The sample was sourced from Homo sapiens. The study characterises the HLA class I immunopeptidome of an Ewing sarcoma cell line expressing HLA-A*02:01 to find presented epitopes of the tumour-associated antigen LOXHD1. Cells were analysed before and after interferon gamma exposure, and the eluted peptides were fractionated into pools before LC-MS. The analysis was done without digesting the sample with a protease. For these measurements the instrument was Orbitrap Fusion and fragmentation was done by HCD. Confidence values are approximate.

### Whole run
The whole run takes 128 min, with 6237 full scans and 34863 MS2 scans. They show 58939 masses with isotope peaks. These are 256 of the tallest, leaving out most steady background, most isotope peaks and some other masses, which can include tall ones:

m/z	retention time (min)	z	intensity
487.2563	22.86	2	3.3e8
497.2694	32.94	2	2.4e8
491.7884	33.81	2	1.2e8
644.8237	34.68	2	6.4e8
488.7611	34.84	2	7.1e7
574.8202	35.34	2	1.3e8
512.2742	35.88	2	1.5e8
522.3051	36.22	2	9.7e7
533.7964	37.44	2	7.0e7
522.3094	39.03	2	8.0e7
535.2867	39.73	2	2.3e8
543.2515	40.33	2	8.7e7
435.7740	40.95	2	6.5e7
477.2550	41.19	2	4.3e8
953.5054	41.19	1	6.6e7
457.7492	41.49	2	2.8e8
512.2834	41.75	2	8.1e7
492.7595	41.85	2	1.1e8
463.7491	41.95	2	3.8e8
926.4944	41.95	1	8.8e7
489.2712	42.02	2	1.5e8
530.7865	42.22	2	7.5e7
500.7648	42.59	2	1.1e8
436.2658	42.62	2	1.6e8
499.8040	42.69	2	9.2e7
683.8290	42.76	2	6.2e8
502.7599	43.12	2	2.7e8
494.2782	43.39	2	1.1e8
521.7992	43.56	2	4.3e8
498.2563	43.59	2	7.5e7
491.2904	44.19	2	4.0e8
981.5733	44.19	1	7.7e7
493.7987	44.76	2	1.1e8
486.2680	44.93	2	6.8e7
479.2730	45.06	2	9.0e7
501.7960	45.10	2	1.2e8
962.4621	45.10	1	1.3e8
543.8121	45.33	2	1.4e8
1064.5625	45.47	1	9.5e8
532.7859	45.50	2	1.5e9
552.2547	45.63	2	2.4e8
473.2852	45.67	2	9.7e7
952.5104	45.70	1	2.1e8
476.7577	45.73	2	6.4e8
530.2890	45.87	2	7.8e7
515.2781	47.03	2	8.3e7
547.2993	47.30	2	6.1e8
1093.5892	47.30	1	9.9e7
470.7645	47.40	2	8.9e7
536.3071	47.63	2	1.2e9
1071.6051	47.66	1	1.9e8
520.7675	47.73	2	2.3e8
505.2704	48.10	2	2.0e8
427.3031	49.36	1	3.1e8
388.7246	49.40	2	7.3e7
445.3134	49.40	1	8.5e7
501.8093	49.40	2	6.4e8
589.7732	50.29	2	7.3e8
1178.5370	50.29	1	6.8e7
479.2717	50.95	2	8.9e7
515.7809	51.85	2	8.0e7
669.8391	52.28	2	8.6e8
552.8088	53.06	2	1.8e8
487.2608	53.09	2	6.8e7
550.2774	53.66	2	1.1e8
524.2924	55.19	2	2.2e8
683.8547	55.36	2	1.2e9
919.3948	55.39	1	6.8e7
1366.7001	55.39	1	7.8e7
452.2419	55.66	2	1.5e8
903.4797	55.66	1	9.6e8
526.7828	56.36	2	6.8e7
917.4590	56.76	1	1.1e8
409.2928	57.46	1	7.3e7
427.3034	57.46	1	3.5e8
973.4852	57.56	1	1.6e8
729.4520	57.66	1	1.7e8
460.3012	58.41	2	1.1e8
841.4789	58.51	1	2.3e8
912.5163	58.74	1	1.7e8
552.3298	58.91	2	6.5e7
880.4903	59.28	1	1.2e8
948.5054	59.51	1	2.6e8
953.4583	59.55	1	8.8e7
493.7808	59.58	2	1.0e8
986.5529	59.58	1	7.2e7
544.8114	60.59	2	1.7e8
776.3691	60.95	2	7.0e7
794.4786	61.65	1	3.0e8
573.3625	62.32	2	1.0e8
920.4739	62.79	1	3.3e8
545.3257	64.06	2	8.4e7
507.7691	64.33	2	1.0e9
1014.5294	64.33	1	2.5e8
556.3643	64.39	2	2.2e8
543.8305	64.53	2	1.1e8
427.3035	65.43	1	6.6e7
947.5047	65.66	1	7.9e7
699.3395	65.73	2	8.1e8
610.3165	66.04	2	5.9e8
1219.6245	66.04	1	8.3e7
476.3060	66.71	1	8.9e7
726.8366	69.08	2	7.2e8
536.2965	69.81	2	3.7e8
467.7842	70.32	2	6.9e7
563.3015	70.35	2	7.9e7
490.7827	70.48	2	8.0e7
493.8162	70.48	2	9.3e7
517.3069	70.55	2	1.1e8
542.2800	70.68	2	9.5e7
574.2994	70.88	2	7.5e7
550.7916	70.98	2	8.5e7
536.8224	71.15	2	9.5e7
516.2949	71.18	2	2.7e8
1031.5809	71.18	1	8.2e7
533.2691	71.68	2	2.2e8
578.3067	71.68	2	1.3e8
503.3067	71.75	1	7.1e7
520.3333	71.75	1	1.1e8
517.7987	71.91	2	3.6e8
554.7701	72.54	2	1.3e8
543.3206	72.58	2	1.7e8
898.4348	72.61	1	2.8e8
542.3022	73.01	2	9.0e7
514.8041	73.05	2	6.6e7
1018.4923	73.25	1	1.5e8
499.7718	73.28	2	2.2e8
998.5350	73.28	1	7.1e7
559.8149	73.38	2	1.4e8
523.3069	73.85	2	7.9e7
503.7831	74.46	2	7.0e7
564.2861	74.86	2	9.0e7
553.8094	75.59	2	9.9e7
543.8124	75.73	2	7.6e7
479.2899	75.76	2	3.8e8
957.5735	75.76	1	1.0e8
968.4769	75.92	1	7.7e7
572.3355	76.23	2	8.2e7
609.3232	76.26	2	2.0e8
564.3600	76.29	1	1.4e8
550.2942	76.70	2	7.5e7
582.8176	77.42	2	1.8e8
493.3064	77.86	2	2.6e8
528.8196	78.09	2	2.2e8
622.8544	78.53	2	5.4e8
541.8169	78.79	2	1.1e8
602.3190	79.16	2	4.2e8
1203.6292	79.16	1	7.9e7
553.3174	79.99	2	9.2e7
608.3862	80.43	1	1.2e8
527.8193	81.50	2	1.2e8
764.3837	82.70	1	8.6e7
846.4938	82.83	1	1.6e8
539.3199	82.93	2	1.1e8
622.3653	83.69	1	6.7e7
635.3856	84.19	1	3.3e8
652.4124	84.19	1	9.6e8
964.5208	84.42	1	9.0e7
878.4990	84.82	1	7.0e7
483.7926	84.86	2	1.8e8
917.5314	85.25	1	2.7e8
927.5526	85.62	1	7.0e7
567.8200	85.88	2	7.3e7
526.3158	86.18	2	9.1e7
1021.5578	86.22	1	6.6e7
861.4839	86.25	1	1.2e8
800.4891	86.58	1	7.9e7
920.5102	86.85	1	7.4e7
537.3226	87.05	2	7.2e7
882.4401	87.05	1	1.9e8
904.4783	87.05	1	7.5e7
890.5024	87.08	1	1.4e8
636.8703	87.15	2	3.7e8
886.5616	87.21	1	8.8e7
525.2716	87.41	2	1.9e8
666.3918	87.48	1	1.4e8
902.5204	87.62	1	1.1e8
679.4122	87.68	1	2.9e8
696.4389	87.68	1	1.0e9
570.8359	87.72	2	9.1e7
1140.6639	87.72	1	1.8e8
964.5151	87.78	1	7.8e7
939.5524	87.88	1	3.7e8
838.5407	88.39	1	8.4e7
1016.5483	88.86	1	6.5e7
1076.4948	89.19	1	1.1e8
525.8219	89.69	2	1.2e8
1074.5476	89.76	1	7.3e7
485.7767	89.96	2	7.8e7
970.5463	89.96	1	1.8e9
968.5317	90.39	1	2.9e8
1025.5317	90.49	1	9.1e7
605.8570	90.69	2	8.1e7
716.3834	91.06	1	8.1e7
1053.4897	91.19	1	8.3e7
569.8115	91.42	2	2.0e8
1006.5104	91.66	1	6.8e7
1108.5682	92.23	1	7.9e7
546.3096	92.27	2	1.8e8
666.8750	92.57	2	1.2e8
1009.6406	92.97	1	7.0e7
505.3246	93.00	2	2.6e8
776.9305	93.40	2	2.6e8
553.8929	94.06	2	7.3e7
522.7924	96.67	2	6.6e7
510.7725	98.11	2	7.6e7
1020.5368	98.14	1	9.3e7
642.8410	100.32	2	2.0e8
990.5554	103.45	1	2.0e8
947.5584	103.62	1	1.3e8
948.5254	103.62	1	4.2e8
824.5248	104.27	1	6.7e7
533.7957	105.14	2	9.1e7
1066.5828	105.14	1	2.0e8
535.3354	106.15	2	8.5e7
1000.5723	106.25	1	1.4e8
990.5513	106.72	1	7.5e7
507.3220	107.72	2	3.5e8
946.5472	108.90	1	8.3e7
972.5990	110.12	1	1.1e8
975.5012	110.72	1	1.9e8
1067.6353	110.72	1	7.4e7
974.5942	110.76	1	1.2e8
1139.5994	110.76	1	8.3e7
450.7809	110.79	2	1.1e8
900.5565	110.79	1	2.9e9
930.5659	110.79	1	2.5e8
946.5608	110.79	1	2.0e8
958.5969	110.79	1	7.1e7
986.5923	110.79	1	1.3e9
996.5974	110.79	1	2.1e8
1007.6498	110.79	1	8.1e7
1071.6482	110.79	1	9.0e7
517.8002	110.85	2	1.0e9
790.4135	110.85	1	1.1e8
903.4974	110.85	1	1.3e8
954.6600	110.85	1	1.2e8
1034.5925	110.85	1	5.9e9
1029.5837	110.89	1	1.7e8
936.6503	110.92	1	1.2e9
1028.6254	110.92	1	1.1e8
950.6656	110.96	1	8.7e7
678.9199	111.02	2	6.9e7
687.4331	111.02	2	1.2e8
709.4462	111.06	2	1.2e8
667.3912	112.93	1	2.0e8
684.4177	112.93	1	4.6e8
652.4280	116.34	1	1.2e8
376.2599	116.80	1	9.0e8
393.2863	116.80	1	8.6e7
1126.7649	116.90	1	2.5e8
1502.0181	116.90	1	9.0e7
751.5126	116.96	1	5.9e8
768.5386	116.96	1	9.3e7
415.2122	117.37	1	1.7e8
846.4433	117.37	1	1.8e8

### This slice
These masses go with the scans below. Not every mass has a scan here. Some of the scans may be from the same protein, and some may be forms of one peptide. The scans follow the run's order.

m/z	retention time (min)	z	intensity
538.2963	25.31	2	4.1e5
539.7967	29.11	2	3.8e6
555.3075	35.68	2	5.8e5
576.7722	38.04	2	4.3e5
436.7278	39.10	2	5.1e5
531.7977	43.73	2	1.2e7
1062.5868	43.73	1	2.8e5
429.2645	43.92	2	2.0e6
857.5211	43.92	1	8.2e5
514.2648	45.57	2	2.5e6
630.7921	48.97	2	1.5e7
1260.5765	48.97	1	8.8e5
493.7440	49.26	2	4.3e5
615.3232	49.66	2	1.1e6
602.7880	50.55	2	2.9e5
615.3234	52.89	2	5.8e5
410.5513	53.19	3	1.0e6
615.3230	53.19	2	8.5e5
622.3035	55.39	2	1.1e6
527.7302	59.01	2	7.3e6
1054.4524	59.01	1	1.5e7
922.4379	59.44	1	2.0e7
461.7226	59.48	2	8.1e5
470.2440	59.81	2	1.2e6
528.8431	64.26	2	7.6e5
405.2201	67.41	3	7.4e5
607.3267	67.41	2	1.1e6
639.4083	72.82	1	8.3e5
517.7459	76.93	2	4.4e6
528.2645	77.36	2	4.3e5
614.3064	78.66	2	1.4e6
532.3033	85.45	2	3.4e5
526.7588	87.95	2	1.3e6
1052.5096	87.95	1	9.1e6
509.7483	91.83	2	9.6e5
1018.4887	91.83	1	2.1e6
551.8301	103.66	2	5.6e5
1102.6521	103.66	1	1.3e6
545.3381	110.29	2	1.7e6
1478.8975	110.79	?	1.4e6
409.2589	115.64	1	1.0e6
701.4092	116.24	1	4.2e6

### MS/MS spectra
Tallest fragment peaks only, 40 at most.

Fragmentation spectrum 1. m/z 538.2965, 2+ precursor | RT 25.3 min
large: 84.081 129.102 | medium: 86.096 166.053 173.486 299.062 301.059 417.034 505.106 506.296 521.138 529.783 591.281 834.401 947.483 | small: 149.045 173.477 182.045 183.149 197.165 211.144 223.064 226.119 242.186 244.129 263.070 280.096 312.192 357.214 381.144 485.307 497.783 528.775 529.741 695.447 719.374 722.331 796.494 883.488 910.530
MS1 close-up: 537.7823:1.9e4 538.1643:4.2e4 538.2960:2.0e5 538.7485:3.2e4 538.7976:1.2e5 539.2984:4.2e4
Hits:
- KLDKPLTNM(ox) (0.99)
Fragment annotation:
mz,ion
84.08,imm(K-17)
86.10,imm(L/I)
166.05,y(1)
242.19,b(2)
263.07,y(2)-17
280.10,y(2)
312.19,int PLT
357.21,b(3)
381.14,y(3)
485.31,b(4)
506.30,p-64(2+)
529.78,p-17(2+)
591.28,y(5)
695.45,b(6)
719.37,y(6)
796.49,b(7)
834.40,y(7)
883.49,y(8)-64
910.53,b(8)
947.48,y(8)

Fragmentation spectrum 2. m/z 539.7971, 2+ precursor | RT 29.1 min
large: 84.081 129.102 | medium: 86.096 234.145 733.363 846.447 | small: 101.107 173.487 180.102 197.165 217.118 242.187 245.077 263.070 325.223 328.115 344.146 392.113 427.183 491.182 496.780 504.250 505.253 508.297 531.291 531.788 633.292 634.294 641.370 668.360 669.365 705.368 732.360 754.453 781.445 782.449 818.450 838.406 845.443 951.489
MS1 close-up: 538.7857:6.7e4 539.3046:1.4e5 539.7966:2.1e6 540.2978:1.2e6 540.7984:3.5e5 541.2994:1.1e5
Hits:
- KLM(ox)DEVIKS (0.99)
Fragment annotation:
mz,ion
84.08,imm(K-17)
86.10,imm(L/I)
101.11,a(1)
217.12,y(2)-17
234.15,y(2)
242.19,b(2)
325.22,b(3)-64
504.25,b(4)
633.29,b(5)
668.36,b(6)-64
732.36,b(6)
781.45,b(7)-64
845.44,b(7)

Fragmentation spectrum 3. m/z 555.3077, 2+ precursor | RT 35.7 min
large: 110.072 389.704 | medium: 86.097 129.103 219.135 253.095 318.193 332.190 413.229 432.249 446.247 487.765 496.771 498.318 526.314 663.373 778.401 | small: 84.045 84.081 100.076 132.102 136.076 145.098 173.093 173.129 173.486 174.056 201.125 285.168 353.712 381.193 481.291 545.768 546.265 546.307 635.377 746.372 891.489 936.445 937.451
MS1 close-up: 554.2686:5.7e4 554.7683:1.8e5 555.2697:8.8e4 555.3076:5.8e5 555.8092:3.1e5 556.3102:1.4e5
Hits:
- RQQLHDITV (0.99)
Fragment annotation:
mz,ion
84.05,imm(Q-17)
86.10,imm(L/I)
100.08,y(1)-18
110.07,imm(H)
201.13,y(2)-18
219.14,y(2)
253.10,int HD
285.17,b(2)
332.19,b(5)(2+)
381.19,b(6)-17(2+)
389.70,b(6)(2+)
413.23,b(3)
446.25,b(7)(2+)
487.77,b(8)-18(2+)
496.77,b(8)(2+)
498.32,a(4)
526.31,b(4)
546.31,p-18(2+)
635.38,a(5)
663.37,b(5)
778.40,b(6)
891.49,b(7)

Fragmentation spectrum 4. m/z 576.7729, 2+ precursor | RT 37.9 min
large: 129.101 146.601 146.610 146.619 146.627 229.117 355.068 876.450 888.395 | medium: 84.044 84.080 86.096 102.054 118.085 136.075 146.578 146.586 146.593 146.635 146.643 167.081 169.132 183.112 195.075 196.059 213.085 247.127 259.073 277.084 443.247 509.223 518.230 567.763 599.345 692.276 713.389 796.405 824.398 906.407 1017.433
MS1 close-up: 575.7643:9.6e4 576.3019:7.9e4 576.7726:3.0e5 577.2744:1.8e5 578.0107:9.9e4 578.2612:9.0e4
Hits:
- EM(ox)YNRPVEV (0.99)
Fragment annotation:
mz,ion
84.04,imm(E-18)
102.05,a(1)
118.09,y(1)
136.08,imm(Y)
213.09,b(2)-64
229.12,y(2)-18
247.13,y(2)
259.07,b(2)-18
277.08,b(2)
443.25,y(4)
509.22,b(8)-18(2+)
518.23,b(8)(2+)
567.76,p-18(2+)
599.35,y(5)
692.28,b(5)-18
713.39,y(6)
876.45,y(7)
888.40,b(7)-18
906.41,b(7)
1017.43,b(8)-18

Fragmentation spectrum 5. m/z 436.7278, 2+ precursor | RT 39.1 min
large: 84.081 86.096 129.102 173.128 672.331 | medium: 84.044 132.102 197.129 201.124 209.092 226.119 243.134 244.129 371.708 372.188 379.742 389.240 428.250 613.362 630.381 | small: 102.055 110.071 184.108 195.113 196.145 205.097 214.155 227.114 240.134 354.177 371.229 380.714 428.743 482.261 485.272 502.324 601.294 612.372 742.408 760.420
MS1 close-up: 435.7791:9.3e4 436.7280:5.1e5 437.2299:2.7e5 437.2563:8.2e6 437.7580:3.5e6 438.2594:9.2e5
Hits:
- SIASSLSHA (0.85)
Fragment annotation:
mz,ion
86.10,imm(L/I)
110.07,imm(H)
173.13,a(2)
201.12,b(2)
227.11,y(2)
601.29,y(6)
672.33,y(7)

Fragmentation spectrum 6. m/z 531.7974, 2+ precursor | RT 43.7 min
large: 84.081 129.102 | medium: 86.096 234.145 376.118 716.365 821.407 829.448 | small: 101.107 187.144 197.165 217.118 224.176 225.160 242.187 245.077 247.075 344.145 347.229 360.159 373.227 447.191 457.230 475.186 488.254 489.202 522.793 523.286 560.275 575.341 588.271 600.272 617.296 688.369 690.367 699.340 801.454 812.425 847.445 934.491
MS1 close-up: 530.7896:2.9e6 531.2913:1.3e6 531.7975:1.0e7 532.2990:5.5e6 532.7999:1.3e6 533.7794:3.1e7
Against scan 2, this peptide measures about 16.00 Da lighter. Recurring here: that scan's b(2) and y(2). Moved by the same mass: scan 2's b(4) to 488.25, b(5) to 617.30, b(6) to 716.37, b(7) to 829.45.
Hits:
- KLMDEVIKS (0.99)
Fragment annotation:
mz,ion
84.08,imm(K-17)
86.10,imm(L/I)
101.11,a(1)
217.12,y(2)-17
224.18,b(2)-18
225.16,b(2)-17
234.15,y(2)
242.19,b(2)
344.15,int DEV
347.23,y(3)
360.16,int LMD
373.23,b(3)
376.12,int MDE
457.23,int DEVI
475.19,int MDEV
488.25,b(4)
489.20,int LMDE
522.79,p-18(2+)
523.29,p-17(2+)
575.34,y(5)
600.27,b(5)-17
617.30,b(5)
688.37,a(6)
690.37,y(6)
699.34,b(6)-17
716.37,b(6)
801.45,a(7)
812.43,b(7)-17
821.41,y(7)
829.45,b(7)
934.49,y(8)

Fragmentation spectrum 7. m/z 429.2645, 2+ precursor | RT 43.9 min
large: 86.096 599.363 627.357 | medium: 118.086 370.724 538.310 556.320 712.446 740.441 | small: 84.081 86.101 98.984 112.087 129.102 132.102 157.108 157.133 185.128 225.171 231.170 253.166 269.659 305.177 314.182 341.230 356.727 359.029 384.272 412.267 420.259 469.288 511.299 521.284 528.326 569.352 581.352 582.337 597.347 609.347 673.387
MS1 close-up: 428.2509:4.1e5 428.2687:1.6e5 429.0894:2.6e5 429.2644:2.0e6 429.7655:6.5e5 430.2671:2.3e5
Hits:
- RLAAGSAIV (0.99)
Fragment annotation:
mz,ion
86.10,imm(L/I)
112.09,imm(R-17)
118.09,y(1)
157.13,int LA-28
185.13,int LA
231.17,y(2)
253.17,b(2)-17
269.66,b(6)-18(2+)
305.18,b(7)-18(2+)
314.18,b(7)(2+)
341.23,b(3)
370.72,b(8)(2+)
384.27,a(4)
412.27,b(4)
420.26,p-18(2+)
469.29,b(5)
528.33,a(6)
538.31,b(6)-18
556.32,b(6)
599.36,a(7)
609.35,b(7)-18
627.36,b(7)
712.45,a(8)
740.44,b(8)

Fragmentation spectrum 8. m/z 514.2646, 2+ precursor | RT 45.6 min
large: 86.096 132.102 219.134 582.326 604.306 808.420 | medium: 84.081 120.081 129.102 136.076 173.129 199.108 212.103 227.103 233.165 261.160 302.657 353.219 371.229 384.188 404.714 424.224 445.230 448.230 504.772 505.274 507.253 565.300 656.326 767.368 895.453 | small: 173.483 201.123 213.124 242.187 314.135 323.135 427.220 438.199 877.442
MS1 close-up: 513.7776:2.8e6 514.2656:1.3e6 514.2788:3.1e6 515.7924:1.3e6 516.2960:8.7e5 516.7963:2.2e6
Hits:
- FLYPGSSTR (0.90)
Fragment annotation:
mz,ion
86.10,imm(L/I)
120.08,imm(F)
136.08,imm(Y)
233.17,a(2)
261.16,b(2)
302.66,y(6)(2+)
384.19,y(7)(2+)
424.22,b(3)
507.25,y(5)
604.31,y(6)
767.37,y(7)
Probably mixed in: KLEPNPESL, charge 2, m/z 513.78; its peaks: y(1) 132.10, y(2) 219.13, b(2) 242.19, b(3) 371.23, y(4) 445.23, b(5) 582.33, y(6) 656.33, b(7) 808.42, b(8) 895.45

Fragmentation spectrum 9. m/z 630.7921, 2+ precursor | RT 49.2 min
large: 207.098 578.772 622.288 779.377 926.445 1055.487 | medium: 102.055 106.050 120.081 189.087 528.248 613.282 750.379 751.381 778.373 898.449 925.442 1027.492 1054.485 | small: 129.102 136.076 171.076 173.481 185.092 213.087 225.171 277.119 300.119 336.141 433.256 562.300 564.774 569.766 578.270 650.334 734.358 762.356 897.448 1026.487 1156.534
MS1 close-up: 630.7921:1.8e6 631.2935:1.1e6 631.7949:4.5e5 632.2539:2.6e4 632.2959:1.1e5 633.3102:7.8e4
Hits:
- RLYESEFETS (0.99)
Fragment annotation:
mz,ion
102.06,imm(E)
106.05,y(1)
120.08,imm(F)
136.08,imm(Y)
189.09,y(2)-18
207.10,y(2)
336.14,y(3)
433.26,b(3)
562.30,b(4)
578.27,b(9)(2+)
750.38,a(6)
778.37,b(6)
897.45,a(7)
925.44,b(7)
1026.49,a(8)
1054.49,b(8)

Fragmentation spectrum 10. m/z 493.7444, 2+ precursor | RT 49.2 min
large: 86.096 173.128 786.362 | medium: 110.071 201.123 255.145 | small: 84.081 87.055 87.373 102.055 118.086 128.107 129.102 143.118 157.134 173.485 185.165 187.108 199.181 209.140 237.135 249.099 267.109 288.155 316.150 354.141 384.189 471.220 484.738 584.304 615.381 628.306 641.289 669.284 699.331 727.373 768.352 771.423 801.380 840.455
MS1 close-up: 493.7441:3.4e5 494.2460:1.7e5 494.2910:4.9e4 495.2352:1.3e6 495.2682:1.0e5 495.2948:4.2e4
Hits:
- SISDLSEHV (0.99)
Fragment annotation:
mz,ion
86.10,imm(L/I)
102.06,imm(E)
110.07,imm(H)
118.09,y(1)
173.13,a(2)
201.12,b(2)
237.14,y(2)-18
249.10,int EH-18
255.15,y(2)
267.11,int EH
288.16,b(3)
316.15,int ISD
354.14,int SEH
384.19,y(3)
471.22,y(4)
484.74,p-18(2+)
584.30,y(5)
699.33,y(6)
768.35,y(7)-18
786.36,y(7)

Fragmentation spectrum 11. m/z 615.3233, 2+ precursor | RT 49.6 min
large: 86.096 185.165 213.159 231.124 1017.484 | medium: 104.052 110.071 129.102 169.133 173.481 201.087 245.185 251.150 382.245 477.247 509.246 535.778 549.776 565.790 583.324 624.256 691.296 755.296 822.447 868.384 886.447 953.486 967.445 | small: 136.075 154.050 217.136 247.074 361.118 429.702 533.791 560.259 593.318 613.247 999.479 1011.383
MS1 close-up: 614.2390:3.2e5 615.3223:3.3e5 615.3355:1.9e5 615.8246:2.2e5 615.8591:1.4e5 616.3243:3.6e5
Hits:
- VLMDNM(ox)KHLL (0.98)
Fragment annotation:
mz,ion
86.10,imm(L/I)
104.05,imm(M)
110.07,imm(H)
185.17,a(2)
213.16,b(2)
245.19,y(2)
247.07,int MD
251.15,int HL
361.12,int MDN
382.25,y(3)
477.25,y(8)-64(2+)
509.25,y(8)(2+)
533.79,y(9)-64(2+)
549.78,b(9)(2+)
565.79,y(9)(2+)
583.32,p-64(2+)
822.45,y(7)-64
886.45,y(7)
953.49,y(8)-64
967.45,b(8)-18
999.48,y(8)-18
1017.48,y(8)

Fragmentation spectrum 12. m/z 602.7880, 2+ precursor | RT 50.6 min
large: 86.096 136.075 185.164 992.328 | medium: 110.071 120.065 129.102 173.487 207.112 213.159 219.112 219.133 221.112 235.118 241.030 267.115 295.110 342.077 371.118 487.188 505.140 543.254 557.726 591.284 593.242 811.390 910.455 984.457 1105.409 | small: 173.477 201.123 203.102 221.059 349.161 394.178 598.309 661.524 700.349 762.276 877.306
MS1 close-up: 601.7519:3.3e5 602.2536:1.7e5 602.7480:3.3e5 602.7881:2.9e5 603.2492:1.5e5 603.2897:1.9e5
Hits:
- YMVPHNLETT (0.90)
Fragment annotation:
mz,ion
86.10,imm(L/I)
110.07,imm(H)
120.07,y(1)
136.08,imm(Y)
203.10,y(2)-18
221.11,y(2)
267.12,a(2)
295.11,b(2)
349.16,y(6)-17(2+)
394.18,b(3)
543.25,b(9)(2+)
591.28,int PHNLE
811.39,y(7)
910.46,y(8)
984.46,b(8)

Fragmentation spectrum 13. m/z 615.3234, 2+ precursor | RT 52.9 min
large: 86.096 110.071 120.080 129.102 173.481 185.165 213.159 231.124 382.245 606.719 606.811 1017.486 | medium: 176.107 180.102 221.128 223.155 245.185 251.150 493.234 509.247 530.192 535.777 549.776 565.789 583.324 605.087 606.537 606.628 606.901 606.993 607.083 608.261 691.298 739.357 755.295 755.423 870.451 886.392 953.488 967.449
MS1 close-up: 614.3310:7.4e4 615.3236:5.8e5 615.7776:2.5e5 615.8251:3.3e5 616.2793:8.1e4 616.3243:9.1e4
The same precursor as scan 11, but 3 min later. A modification may sit on another residue here, which would move the fragments between the two sites. Recurring here: scan 11's b(2), b(9)(2+), y(2), y(3), y(8), y(8)(2+) and y(9)(2+).
Hits:
- VLM(ox)DNMKHLL (0.99)
Fragment annotation:
mz,ion
86.10,imm(L/I)
110.07,imm(H)
185.17,a(2)
213.16,b(2)
223.16,int HL-28
245.19,y(2)
251.15,int HL
382.25,y(3)
493.23,b(8)(2+)
509.25,y(8)(2+)
549.78,b(9)(2+)
565.79,y(9)(2+)
583.32,p-64(2+)
606.81,p-17(2+)
755.42,y(6)
870.45,y(7)
953.49,y(8)-64
967.45,b(8)-18
1017.49,y(8)

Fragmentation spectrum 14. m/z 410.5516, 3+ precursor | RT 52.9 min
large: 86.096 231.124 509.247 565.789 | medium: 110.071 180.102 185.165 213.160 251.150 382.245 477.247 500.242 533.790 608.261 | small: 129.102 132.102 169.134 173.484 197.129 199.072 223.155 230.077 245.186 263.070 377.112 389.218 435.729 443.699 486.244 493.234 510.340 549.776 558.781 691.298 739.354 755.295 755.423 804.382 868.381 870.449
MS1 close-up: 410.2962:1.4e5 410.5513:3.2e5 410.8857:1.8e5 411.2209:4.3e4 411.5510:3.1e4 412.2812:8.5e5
Same neutral mass as scan 13, in a different charge state and at about the same time. Recurring here: scan 13's b(8)(2+), b(9)(2+), y(2), y(3), y(6), y(7), y(8)(2+) and y(9)(2+).
Hits:
- VLM(ox)DNMKHLL (0.99)
Fragment annotation:
mz,ion
86.10,imm(L/I)
110.07,imm(H)
132.10,y(1)
185.17,a(2)
213.16,b(2)
223.16,int HL-28
230.08,int DN
245.19,y(2)
251.15,int HL
263.07,int M(ox)D
377.11,int M(ox)DN
382.25,y(3)
389.22,p-64(3+)
435.73,y(7)(2+)
477.25,y(8)-64(2+)
493.23,b(8)(2+)
500.24,y(8)-18(2+)
509.25,y(8)(2+)
510.34,y(4)
533.79,y(9)-64(2+)
549.78,b(9)(2+)
565.79,y(9)(2+)
755.42,y(6)
870.45,y(7)

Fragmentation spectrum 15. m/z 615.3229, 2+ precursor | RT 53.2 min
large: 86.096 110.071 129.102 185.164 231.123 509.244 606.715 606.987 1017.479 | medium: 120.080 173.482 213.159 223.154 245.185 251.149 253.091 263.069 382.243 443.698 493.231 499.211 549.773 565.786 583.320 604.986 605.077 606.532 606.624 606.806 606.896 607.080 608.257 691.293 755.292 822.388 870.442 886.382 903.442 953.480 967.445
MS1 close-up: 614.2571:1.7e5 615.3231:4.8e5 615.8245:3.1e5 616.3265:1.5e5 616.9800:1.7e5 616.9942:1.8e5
Same precursor as scan 11, but 4 min later. A modification may sit on another residue here, which would move the fragments between the two sites. Shared peaks include scan 11's b(2), b(9)(2+), y(2), y(3), y(8), y(8)(2+) and y(9)(2+).
Hits:
- VLM(ox)DNMKHLL (0.90)
- VLMDNM(ox)KHLL (0.05)
These differ only in where the modification sits.
Fragment annotation for the leading candidate:
mz,ion
86.10,imm(L/I)
110.07,imm(H)
185.16,a(2)
213.16,b(2)
223.15,int HL-28
245.19,y(2)
251.15,int HL
263.07,int M(ox)D
382.24,y(3)
493.23,b(8)(2+)
509.24,y(8)(2+)
549.77,b(9)(2+)
565.79,y(9)(2+)
583.32,p-64(2+)
606.81,p-17(2+)
870.44,y(7)
953.48,y(8)-64
967.45,b(8)-18
1017.48,y(8)

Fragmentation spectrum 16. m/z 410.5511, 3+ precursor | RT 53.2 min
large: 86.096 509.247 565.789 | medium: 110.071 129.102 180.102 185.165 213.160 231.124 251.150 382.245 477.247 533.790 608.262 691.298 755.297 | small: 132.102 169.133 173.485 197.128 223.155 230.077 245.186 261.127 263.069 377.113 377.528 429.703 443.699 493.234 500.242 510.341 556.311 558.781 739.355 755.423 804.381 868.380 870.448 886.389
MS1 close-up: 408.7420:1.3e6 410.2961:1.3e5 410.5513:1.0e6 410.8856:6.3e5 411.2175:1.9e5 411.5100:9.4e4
The same neutral mass as scan 15, at another charge and at about the same time. Shared peaks include that scan's b(2), b(8)(2+), y(2), y(3), y(7), y(8)(2+) and y(9)(2+).
Hits:
- VLM(ox)DNMKHLL (0.99)
Fragment annotation:
mz,ion
86.10,imm(L/I)
110.07,imm(H)
132.10,y(1)
185.17,a(2)
213.16,b(2)
223.16,int HL-28
230.08,int DN
245.19,y(2)
251.15,int HL
261.13,int LM(ox)
263.07,int M(ox)D
377.11,int M(ox)DN
377.53,y(9)(3+)
382.25,y(3)
477.25,y(8)-64(2+)
493.23,b(8)(2+)
500.24,y(8)-18(2+)
509.25,y(8)(2+)
510.34,y(4)
533.79,y(9)-64(2+)
565.79,y(9)(2+)
755.42,y(6)
870.45,y(7)

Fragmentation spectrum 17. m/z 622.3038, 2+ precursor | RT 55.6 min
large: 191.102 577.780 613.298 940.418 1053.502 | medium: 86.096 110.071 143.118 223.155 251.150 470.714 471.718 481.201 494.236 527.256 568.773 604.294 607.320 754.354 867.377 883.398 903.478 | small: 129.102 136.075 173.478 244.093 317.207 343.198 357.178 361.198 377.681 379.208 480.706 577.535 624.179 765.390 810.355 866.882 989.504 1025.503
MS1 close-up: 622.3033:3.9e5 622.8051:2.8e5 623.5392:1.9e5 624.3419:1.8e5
Hits:
- HLQDLM(ox)EGLTA (0.99)
Fragment annotation:
mz,ion
86.10,imm(L/I)
110.07,imm(H)
191.10,y(2)
223.16,a(2)
244.09,int QD
251.15,b(2)
343.20,y(4)-18
357.18,int LQD
361.20,b(3)-18
377.68,b(6)(2+)
379.21,b(3)
470.71,b(8)(2+)
494.24,b(4)
527.26,b(9)(2+)
568.77,b(10)-18(2+)
577.78,b(10)(2+)
607.32,b(5)
613.30,p-18(2+)
754.35,b(6)
883.40,b(7)
940.42,b(8)
989.50,b(9)-64
1025.50,a(9)
1053.50,b(9)

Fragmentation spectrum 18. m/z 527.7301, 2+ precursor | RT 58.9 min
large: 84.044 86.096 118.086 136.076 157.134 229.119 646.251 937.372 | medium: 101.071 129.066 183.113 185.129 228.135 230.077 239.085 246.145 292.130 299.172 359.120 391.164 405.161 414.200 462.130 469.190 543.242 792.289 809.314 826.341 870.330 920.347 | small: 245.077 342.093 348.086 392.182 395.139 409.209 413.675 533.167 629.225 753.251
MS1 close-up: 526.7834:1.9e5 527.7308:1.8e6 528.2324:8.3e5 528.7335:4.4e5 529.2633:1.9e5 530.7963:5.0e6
Hits:
- AINDECYQV (0.99)
Fragment annotation:
mz,ion
84.04,imm(E-18)
86.10,imm(L/I)
101.07,imm(Q)
118.09,y(1)
136.08,imm(Y)
157.13,a(2)
185.13,b(2)
228.14,y(2)-18
229.12,y(2)-17
230.08,int ND
245.08,int DE
246.15,y(2)
292.13,int YQ
299.17,b(3)
348.09,int DEC
359.12,int NDE
392.18,y(3)-17
395.14,int CYQ
409.21,y(3)
414.20,b(4)
462.13,int NDEC
543.24,b(5)
629.23,b(6)-17
646.25,b(6)
792.29,b(7)-17
809.31,b(7)
870.33,y(7)
920.35,b(8)-17
937.37,b(8)

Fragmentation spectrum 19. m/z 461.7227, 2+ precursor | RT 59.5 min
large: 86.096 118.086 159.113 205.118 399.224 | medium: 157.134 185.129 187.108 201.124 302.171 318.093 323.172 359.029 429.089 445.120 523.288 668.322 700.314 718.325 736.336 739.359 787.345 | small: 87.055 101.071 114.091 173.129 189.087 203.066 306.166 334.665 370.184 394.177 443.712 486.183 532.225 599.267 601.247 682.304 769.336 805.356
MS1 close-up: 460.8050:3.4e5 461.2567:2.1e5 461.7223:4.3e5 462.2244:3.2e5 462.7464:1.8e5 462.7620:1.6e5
Hits:
- SVSDDLTSV (0.99)
Fragment annotation:
mz,ion
86.10,imm(L/I)
118.09,y(1)
159.11,a(2)
187.11,b(2)
189.09,int TS
203.07,int SD
205.12,y(2)
302.17,int LTS
306.17,y(3)
318.09,int SDD
486.18,b(5)-18
599.27,b(6)-18
700.31,b(7)-18
718.33,b(7)
736.34,y(7)
787.35,b(8)-18
805.36,b(8)

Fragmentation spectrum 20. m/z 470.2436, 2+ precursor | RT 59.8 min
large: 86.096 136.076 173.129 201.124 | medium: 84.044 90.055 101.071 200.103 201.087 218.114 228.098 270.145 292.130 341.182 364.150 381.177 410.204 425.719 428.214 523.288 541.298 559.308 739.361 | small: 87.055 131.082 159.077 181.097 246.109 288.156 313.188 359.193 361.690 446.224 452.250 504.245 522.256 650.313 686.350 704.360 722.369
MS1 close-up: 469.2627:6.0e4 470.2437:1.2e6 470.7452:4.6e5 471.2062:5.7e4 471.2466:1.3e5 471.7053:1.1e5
Hits:
- SLSASIYQA (0.99)
Fragment annotation:
mz,ion
84.04,imm(Q-17)
86.10,imm(L/I)
90.06,y(1)
101.07,imm(Q)
131.08,int SA-28
136.08,imm(Y)
159.08,int SA
173.13,a(2)
200.10,y(2)-18
201.09,y(2)-17
201.12,b(2)
218.11,y(2)
228.10,int SAS-18
246.11,int SAS
270.15,b(3)-18
288.16,b(3)
292.13,int YQ
341.18,b(4)-18
359.19,b(4)
364.15,y(3)-17
381.18,y(3)
428.21,b(5)-18
446.22,b(5)
541.30,b(6)-18
559.31,b(6)
704.36,b(7)-18
722.37,b(7)
739.36,y(7)

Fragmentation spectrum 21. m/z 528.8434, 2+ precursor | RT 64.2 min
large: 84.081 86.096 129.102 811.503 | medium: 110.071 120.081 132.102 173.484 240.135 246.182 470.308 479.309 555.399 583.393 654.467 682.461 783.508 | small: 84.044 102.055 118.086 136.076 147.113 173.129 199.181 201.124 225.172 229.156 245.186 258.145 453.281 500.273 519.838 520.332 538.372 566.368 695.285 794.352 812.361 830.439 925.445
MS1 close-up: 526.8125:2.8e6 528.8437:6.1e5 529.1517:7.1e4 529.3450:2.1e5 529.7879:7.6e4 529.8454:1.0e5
Hits:
- RLLSLVEKV (0.99)
Fragment annotation:
mz,ion
84.04,imm(E-18)
84.08,imm(K-17)
86.10,imm(L/I)
102.06,imm(E)
118.09,y(1)
229.16,y(2)-17
246.18,y(2)
453.28,b(4)-17
470.31,b(4)
519.84,p-18(2+)
520.33,p-17(2+)
555.40,a(5)
566.37,b(5)-17
583.39,b(5)
654.47,a(6)
682.46,b(6)
783.51,a(7)
811.50,b(7)

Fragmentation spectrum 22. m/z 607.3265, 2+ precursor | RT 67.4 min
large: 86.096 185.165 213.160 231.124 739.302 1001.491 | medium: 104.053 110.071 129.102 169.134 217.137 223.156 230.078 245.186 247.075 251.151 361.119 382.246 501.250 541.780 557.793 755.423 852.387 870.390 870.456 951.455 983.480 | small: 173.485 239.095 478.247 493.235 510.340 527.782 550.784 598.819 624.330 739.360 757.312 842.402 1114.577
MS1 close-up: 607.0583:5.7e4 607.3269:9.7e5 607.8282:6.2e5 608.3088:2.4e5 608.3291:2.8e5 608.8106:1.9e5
Against scan 15, this peptide measures about 15.99 Da lighter. Recurring here: scan 15's b(2), y(2), y(3) and y(7). Moved by the same mass, divided by the ion's charge: that scan's b(9)(2+) to 541.78, y(8) to 1001.49, y(8)(2+) to 501.25, y(9)(2+) to 557.79.
Hits:
- VLMDNMKHLL (0.99)
Fragment annotation:
mz,ion
86.10,imm(L/I)
104.05,imm(M)
110.07,imm(H)
185.17,a(2)
213.16,b(2)
223.16,int HL-28
230.08,int DN
245.19,y(2)
247.08,int MD
251.15,int HL
361.12,int MDN
382.25,y(3)
501.25,y(8)(2+)
510.34,y(4)
541.78,b(9)(2+)
557.79,y(9)(2+)
598.82,p-17(2+)
755.42,y(6)
870.46,y(7)
951.46,b(8)-18
983.48,y(8)-18
1001.49,y(8)
1114.58,y(9)

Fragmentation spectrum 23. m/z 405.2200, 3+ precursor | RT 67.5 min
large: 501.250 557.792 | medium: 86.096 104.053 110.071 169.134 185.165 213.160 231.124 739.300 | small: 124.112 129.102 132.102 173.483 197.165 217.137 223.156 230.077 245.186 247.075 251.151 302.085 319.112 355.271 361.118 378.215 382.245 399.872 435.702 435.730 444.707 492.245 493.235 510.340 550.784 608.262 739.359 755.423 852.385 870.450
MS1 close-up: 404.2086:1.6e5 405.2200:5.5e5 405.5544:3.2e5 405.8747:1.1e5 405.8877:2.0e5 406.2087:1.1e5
The same neutral mass as scan 22, in a different charge state and at about the same time. Shared peaks include scan 22's b(2), y(2), y(3), y(4), y(6), y(7), y(8)(2+) and y(9)(2+).
Hits:
- VLMDNMKHLL (0.99)
Fragment annotation:
mz,ion
86.10,imm(L/I)
104.05,imm(M)
110.07,imm(H)
132.10,y(1)
185.17,a(2)
213.16,b(2)
223.16,int HL-28
230.08,int DN
245.19,y(2)
247.08,int MD
251.15,int HL
361.12,int MDN
378.22,y(6)(2+)
382.25,y(3)
435.73,y(7)(2+)
492.25,y(8)-18(2+)
501.25,y(8)(2+)
510.34,y(4)
557.79,y(9)(2+)
755.42,y(6)
870.45,y(7)

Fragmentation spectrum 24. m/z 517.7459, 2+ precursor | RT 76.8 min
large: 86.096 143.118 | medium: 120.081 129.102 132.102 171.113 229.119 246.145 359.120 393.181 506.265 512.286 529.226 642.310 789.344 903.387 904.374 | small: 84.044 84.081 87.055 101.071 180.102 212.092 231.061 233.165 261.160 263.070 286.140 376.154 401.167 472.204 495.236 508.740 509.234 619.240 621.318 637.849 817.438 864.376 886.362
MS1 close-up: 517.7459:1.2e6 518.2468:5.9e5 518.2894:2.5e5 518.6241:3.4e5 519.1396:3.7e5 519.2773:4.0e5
Hits:
- GLDDQLM(ox)NL (0.99)
Fragment annotation:
mz,ion
84.04,imm(Q-17)
86.10,imm(L/I)
87.06,imm(N)
101.07,imm(Q)
132.10,y(1)
143.12,a(2)
171.11,b(2)
229.12,y(2)-17
231.06,int DD
246.15,y(2)
286.14,b(3)
359.12,int DDQ
376.15,y(3)-17
393.18,y(3)
401.17,b(4)
472.20,int LDDQ
506.27,y(4)
508.74,p-18(2+)
509.23,p-17(2+)
529.23,b(5)
642.31,b(6)
789.34,b(7)
864.38,y(7)
886.36,b(8)-17
903.39,b(8)

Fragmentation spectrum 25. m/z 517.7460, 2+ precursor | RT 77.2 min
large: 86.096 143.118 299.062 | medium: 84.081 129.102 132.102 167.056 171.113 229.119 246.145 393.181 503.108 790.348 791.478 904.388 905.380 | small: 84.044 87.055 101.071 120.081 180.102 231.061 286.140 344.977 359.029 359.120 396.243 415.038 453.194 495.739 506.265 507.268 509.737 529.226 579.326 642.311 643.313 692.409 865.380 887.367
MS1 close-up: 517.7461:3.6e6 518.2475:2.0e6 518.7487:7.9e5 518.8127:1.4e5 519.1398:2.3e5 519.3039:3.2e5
The same precursor as scan 24 and at about the same time. Recurring here: scan 24's b(2), b(3), b(5), b(6), y(1), y(2), y(3) and y(4).
Hits:
- GLDDQLM(ox)NL (0.99)
Fragment annotation:
mz,ion
84.04,imm(Q-17)
86.10,imm(L/I)
87.06,imm(N)
101.07,imm(Q)
132.10,y(1)
143.12,a(2)
171.11,b(2)
229.12,y(2)-17
231.06,int DD
246.15,y(2)
286.14,b(3)
359.12,int DDQ
393.18,y(3)
506.27,y(4)
529.23,b(5)
642.31,b(6)

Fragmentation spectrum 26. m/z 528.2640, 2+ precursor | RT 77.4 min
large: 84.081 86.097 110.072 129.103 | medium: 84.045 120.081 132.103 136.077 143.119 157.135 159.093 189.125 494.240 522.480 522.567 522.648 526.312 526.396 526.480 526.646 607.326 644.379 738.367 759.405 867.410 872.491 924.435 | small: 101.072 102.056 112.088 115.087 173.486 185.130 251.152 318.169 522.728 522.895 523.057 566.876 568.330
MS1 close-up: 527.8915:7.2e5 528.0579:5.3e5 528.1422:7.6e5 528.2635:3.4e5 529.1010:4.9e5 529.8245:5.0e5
Relative to scan 17, the neutral mass is about 188.08 Da lighter. The peaks in common include scan 17's b(2), b(4) and b(5).
Hits:
- HLQDLMEGL (0.99)
Fragment annotation:
mz,ion
84.05,imm(E-18)
86.10,imm(L/I)
101.07,imm(Q)
102.06,imm(E)
110.07,imm(H)
132.10,y(1)
189.13,y(2)
251.15,b(2)
318.17,y(3)
494.24,b(4)
607.33,b(5)
738.37,b(6)
867.41,b(7)
924.44,b(8)

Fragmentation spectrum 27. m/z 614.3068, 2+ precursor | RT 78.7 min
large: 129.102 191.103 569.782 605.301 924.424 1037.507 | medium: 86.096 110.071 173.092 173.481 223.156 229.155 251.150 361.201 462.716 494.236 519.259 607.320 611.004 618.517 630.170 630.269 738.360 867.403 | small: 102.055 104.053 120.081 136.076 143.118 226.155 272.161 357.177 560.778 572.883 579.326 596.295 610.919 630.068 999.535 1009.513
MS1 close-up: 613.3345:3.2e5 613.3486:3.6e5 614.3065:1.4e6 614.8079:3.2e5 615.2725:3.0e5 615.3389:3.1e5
Against scan 17, the neutral mass is about 15.99 Da lighter. Recurring here: scan 17's b(2), b(4), b(5) and y(2). Shifted by that mass, divided by the ion's charge: scan 17's b(6) to 738.36, b(7) to 867.40, b(8) to 924.42, b(8)(2+) to 462.72, b(9) to 1037.51.
Hits:
- HLQDLMEGLTA (0.99)
Fragment annotation:
mz,ion
86.10,imm(L/I)
102.06,imm(E)
104.05,imm(M)
110.07,imm(H)
173.09,y(2)-18
191.10,y(2)
223.16,a(2)
251.15,b(2)
272.16,int GLT
357.18,int LQD
361.20,b(3)-18
462.72,b(8)(2+)
494.24,b(4)
519.26,b(9)(2+)
560.78,b(10)-18(2+)
569.78,b(10)(2+)
579.33,a(5)
605.30,p-18(2+)
607.32,b(5)
738.36,b(6)
867.40,b(7)
924.42,b(8)
1009.51,a(9)
1037.51,b(9)

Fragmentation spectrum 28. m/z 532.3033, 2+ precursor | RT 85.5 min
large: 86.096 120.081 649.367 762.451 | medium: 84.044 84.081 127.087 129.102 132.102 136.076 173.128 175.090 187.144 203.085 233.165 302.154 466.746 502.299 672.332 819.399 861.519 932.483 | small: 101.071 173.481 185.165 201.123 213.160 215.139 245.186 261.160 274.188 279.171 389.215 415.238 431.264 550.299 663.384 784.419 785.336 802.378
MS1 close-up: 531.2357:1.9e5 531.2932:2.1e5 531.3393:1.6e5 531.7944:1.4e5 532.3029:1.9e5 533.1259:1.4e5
Hits:
- AMVLFLDRV (0.99)
Fragment annotation:
mz,ion
86.10,imm(L/I)
120.08,imm(F)
175.09,a(2)
185.17,int VL-28
203.09,b(2)
213.16,int VL
233.17,int LF-28
261.16,int LF
274.19,y(2)
302.15,b(3)
389.22,y(3)
415.24,b(4)
431.26,y(7)(2+)
502.30,y(4)
649.37,y(5)
762.45,y(6)
861.52,y(7)

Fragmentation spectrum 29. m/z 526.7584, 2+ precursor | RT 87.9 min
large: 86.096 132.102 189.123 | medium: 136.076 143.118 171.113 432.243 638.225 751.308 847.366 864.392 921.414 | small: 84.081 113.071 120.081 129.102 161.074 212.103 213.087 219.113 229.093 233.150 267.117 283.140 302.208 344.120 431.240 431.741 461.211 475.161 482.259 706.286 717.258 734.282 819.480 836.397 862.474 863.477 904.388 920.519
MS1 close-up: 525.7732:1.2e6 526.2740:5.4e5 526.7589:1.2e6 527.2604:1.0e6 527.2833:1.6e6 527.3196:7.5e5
Hits:
- YMNNDLIGL (0.99)
Fragment annotation:
mz,ion
86.10,imm(L/I)
132.10,y(1)
136.08,imm(Y)
171.11,y(2)-18
189.12,y(2)
229.09,int NN
267.12,a(2)
302.21,y(3)
344.12,int NND
475.16,int MNND
638.23,b(5)
734.28,b(6)-17
751.31,b(6)
836.40,a(7)
847.37,b(7)-17
864.39,b(7)
904.39,b(8)-17
921.41,b(8)

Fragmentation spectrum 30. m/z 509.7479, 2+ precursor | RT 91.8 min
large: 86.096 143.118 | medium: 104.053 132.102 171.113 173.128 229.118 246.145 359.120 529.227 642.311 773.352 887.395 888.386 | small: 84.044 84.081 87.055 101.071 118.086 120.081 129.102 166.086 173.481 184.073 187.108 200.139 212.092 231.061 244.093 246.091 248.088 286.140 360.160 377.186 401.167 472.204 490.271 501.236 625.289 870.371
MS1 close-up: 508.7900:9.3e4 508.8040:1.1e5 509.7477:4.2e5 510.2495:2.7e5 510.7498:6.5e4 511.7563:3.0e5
Against scan 24, this peptide measures about 16.00 Da lighter. Shared peaks include that scan's b(2), b(3), b(4), b(5), b(6), y(1) and y(2). Moved by the same mass: that scan's b(7) to 773.35, b(8) to 887.40, y(3) to 377.19, y(4) to 490.27.
Hits:
- GLDDQLMNL (0.99)
Fragment annotation:
mz,ion
84.04,imm(Q-17)
86.10,imm(L/I)
87.06,imm(N)
101.07,imm(Q)
104.05,imm(M)
132.10,y(1)
143.12,a(2)
171.11,b(2)
229.12,y(2)-17
231.06,int DD
244.09,int DQ
246.09,int MN
246.15,y(2)
286.14,b(3)
359.12,int DDQ
360.16,y(3)-17
377.19,y(3)
401.17,b(4)
472.20,int LDDQ
490.27,y(4)
501.24,p-17(2+)
529.23,b(5)
625.29,b(6)-17
642.31,b(6)
773.35,b(7)
870.37,b(8)-17
887.40,b(8)

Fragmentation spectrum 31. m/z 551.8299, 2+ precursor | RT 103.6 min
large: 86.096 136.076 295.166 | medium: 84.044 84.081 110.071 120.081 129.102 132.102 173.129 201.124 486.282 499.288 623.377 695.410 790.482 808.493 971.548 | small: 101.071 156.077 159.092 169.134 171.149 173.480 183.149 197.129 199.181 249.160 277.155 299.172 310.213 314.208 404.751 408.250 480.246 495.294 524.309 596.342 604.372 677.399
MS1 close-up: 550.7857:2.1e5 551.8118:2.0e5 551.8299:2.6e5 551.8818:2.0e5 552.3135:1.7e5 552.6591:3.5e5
Hits:
- TVIANPVLYL (0.99)
Fragment annotation:
mz,ion
86.10,imm(L/I)
132.10,y(1)
136.08,imm(Y)
169.13,int PV-28
173.13,a(2)
197.13,int PV
201.12,b(2)
277.16,y(2)-18
295.17,y(2)
299.17,int IAN
310.21,int PVL
314.21,b(3)
408.25,y(3)
499.29,b(5)
596.34,b(6)
604.37,y(5)
677.40,b(7)-18
695.41,b(7)
790.48,b(8)-18
808.49,b(8)

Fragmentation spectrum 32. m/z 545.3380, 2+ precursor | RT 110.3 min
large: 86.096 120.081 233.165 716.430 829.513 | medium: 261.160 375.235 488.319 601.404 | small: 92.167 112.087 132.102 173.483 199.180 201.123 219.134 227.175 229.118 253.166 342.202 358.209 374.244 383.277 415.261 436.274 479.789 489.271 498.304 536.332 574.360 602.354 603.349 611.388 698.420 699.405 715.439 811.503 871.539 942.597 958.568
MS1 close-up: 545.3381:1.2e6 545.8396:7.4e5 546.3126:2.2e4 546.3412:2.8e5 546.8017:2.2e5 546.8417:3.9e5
Hits:
- FLLSLIDRL (0.98)
Fragment annotation:
mz,ion
86.10,imm(L/I)
112.09,imm(R-17)
120.08,imm(F)
132.10,y(1)
199.18,int LL-28
201.12,int LS
227.18,int LL
229.12,int ID
233.17,a(2)
261.16,b(2)
342.20,int LID
374.24,b(3)
415.26,y(7)(2+)
479.79,b(8)(2+)
498.30,y(4)-18
536.33,p-18(2+)
574.36,b(5)
611.39,y(5)-18
698.42,y(6)-18
699.41,y(6)-17
716.43,y(6)
811.50,y(7)-18
829.51,y(7)
942.60,y(8)
958.57,b(8)

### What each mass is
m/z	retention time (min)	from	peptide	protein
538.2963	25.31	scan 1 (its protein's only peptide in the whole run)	KLDKPLTNM(ox)	AKAP13 (rests on one peptide)
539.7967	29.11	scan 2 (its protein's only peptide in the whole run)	KLM(ox)DEVIKS	EXOSC8 (rests on one peptide)
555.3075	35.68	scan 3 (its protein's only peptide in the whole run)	RQQLHDITV	MED10 (rests on one peptide)
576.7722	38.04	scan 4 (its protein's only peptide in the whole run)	EM(ox)YNRPVEV	OTUD5 (rests on one peptide)
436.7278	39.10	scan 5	SIASSLSHA	DMXL2
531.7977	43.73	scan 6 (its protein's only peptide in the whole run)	KLMDEVIKS	EXOSC8 (rests on one peptide)
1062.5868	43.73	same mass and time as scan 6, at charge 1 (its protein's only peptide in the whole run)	KLMDEVIKS	EXOSC8 (rests on one peptide)
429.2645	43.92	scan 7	RLAAGSAIV	PDS5B
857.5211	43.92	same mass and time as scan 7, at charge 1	RLAAGSAIV	PDS5B
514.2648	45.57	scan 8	FLYPGSSTR	DTL
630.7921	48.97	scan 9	RLYESEFETS	DMXL2
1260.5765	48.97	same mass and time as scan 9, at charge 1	RLYESEFETS	DMXL2
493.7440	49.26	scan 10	SISDLSEHV	PDS5B
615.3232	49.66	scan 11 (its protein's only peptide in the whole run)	VLMDNM(ox)KHLL	CENPH (rests on one peptide)
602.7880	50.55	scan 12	YMVPHNLETT	PDS5B
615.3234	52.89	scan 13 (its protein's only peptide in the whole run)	VLM(ox)DNMKHLL	CENPH (rests on one peptide)
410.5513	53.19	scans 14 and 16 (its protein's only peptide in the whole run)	VLM(ox)DNMKHLL	CENPH (rests on one peptide)
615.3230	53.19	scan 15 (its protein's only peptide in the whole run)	VLM(ox)DNMKHLL (site uncertain)	CENPH (rests on one peptide)
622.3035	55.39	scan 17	HLQDLM(ox)EGLTA	TOP1
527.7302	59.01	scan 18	AINDECYQV	PDS5B
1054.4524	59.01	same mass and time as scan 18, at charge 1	AINDECYQV	PDS5B
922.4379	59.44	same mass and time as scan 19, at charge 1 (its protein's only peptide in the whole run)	SVSDDLTSV	TRIM35 (rests on one peptide)
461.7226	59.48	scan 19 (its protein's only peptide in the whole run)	SVSDDLTSV	TRIM35 (rests on one peptide)
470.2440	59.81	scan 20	SLSASIYQA	DMXL2
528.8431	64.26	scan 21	RLLSLVEKV	RYR2
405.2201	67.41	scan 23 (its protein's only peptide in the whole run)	VLMDNMKHLL	CENPH (rests on one peptide)
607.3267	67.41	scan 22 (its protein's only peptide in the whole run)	VLMDNMKHLL	CENPH (rests on one peptide)
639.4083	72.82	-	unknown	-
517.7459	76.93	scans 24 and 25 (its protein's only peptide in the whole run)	GLDDQLM(ox)NL	IFT140 (rests on one peptide)
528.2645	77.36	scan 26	HLQDLMEGL	TOP1
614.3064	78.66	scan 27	HLQDLMEGLTA	TOP1
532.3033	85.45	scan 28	AMVLFLDRV	RYR2
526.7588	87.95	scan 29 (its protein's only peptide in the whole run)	YMNNDLIGL	TUBG2 (or a close relative) (rests on one peptide)
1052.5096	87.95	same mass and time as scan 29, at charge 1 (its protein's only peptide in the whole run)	YMNNDLIGL	TUBG2 (or a close relative) (rests on one peptide)
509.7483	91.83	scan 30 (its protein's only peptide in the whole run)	GLDDQLMNL	IFT140 (rests on one peptide)
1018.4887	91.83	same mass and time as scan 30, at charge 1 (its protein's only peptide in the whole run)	GLDDQLMNL	IFT140 (rests on one peptide)
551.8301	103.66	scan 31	TVIANPVLYL	DMXL2
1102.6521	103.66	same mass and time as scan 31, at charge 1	TVIANPVLYL	DMXL2
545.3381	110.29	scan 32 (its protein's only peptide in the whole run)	FLLSLIDRL	EGLN3 (rests on one peptide)
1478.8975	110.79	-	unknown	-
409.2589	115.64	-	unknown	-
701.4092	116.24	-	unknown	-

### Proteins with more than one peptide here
- Scans 5, 9, 20 and 31: 4 peptides of DmX-like protein 2 (DMXL2, Q8TDJ6). These scans cover residues 290-298, 1756-1765, 2217-2226 and 2262-2270 of its 3036 residues.
- Scans 7, 10, 12 and 18: 4 peptides of Sister chromatid cohesion protein PDS5 homolog B (PDS5B, Q9NTI5). These scans cover residues 247-255, 462-471, 879-887 and 910-918 of its 1447 residues.
- Scans 17, 26 and 27: 2 peptides of DNA topoisomerase 1 (TOP1, P11387). These scans cover residues 576-586 of its 765 residues.
- Scans 21 and 28: 2 peptides of Ryanodine receptor 2 (RYR2, Q92736). These scans cover residues 2028-2036 and 2467-2475 of its 4967 residues.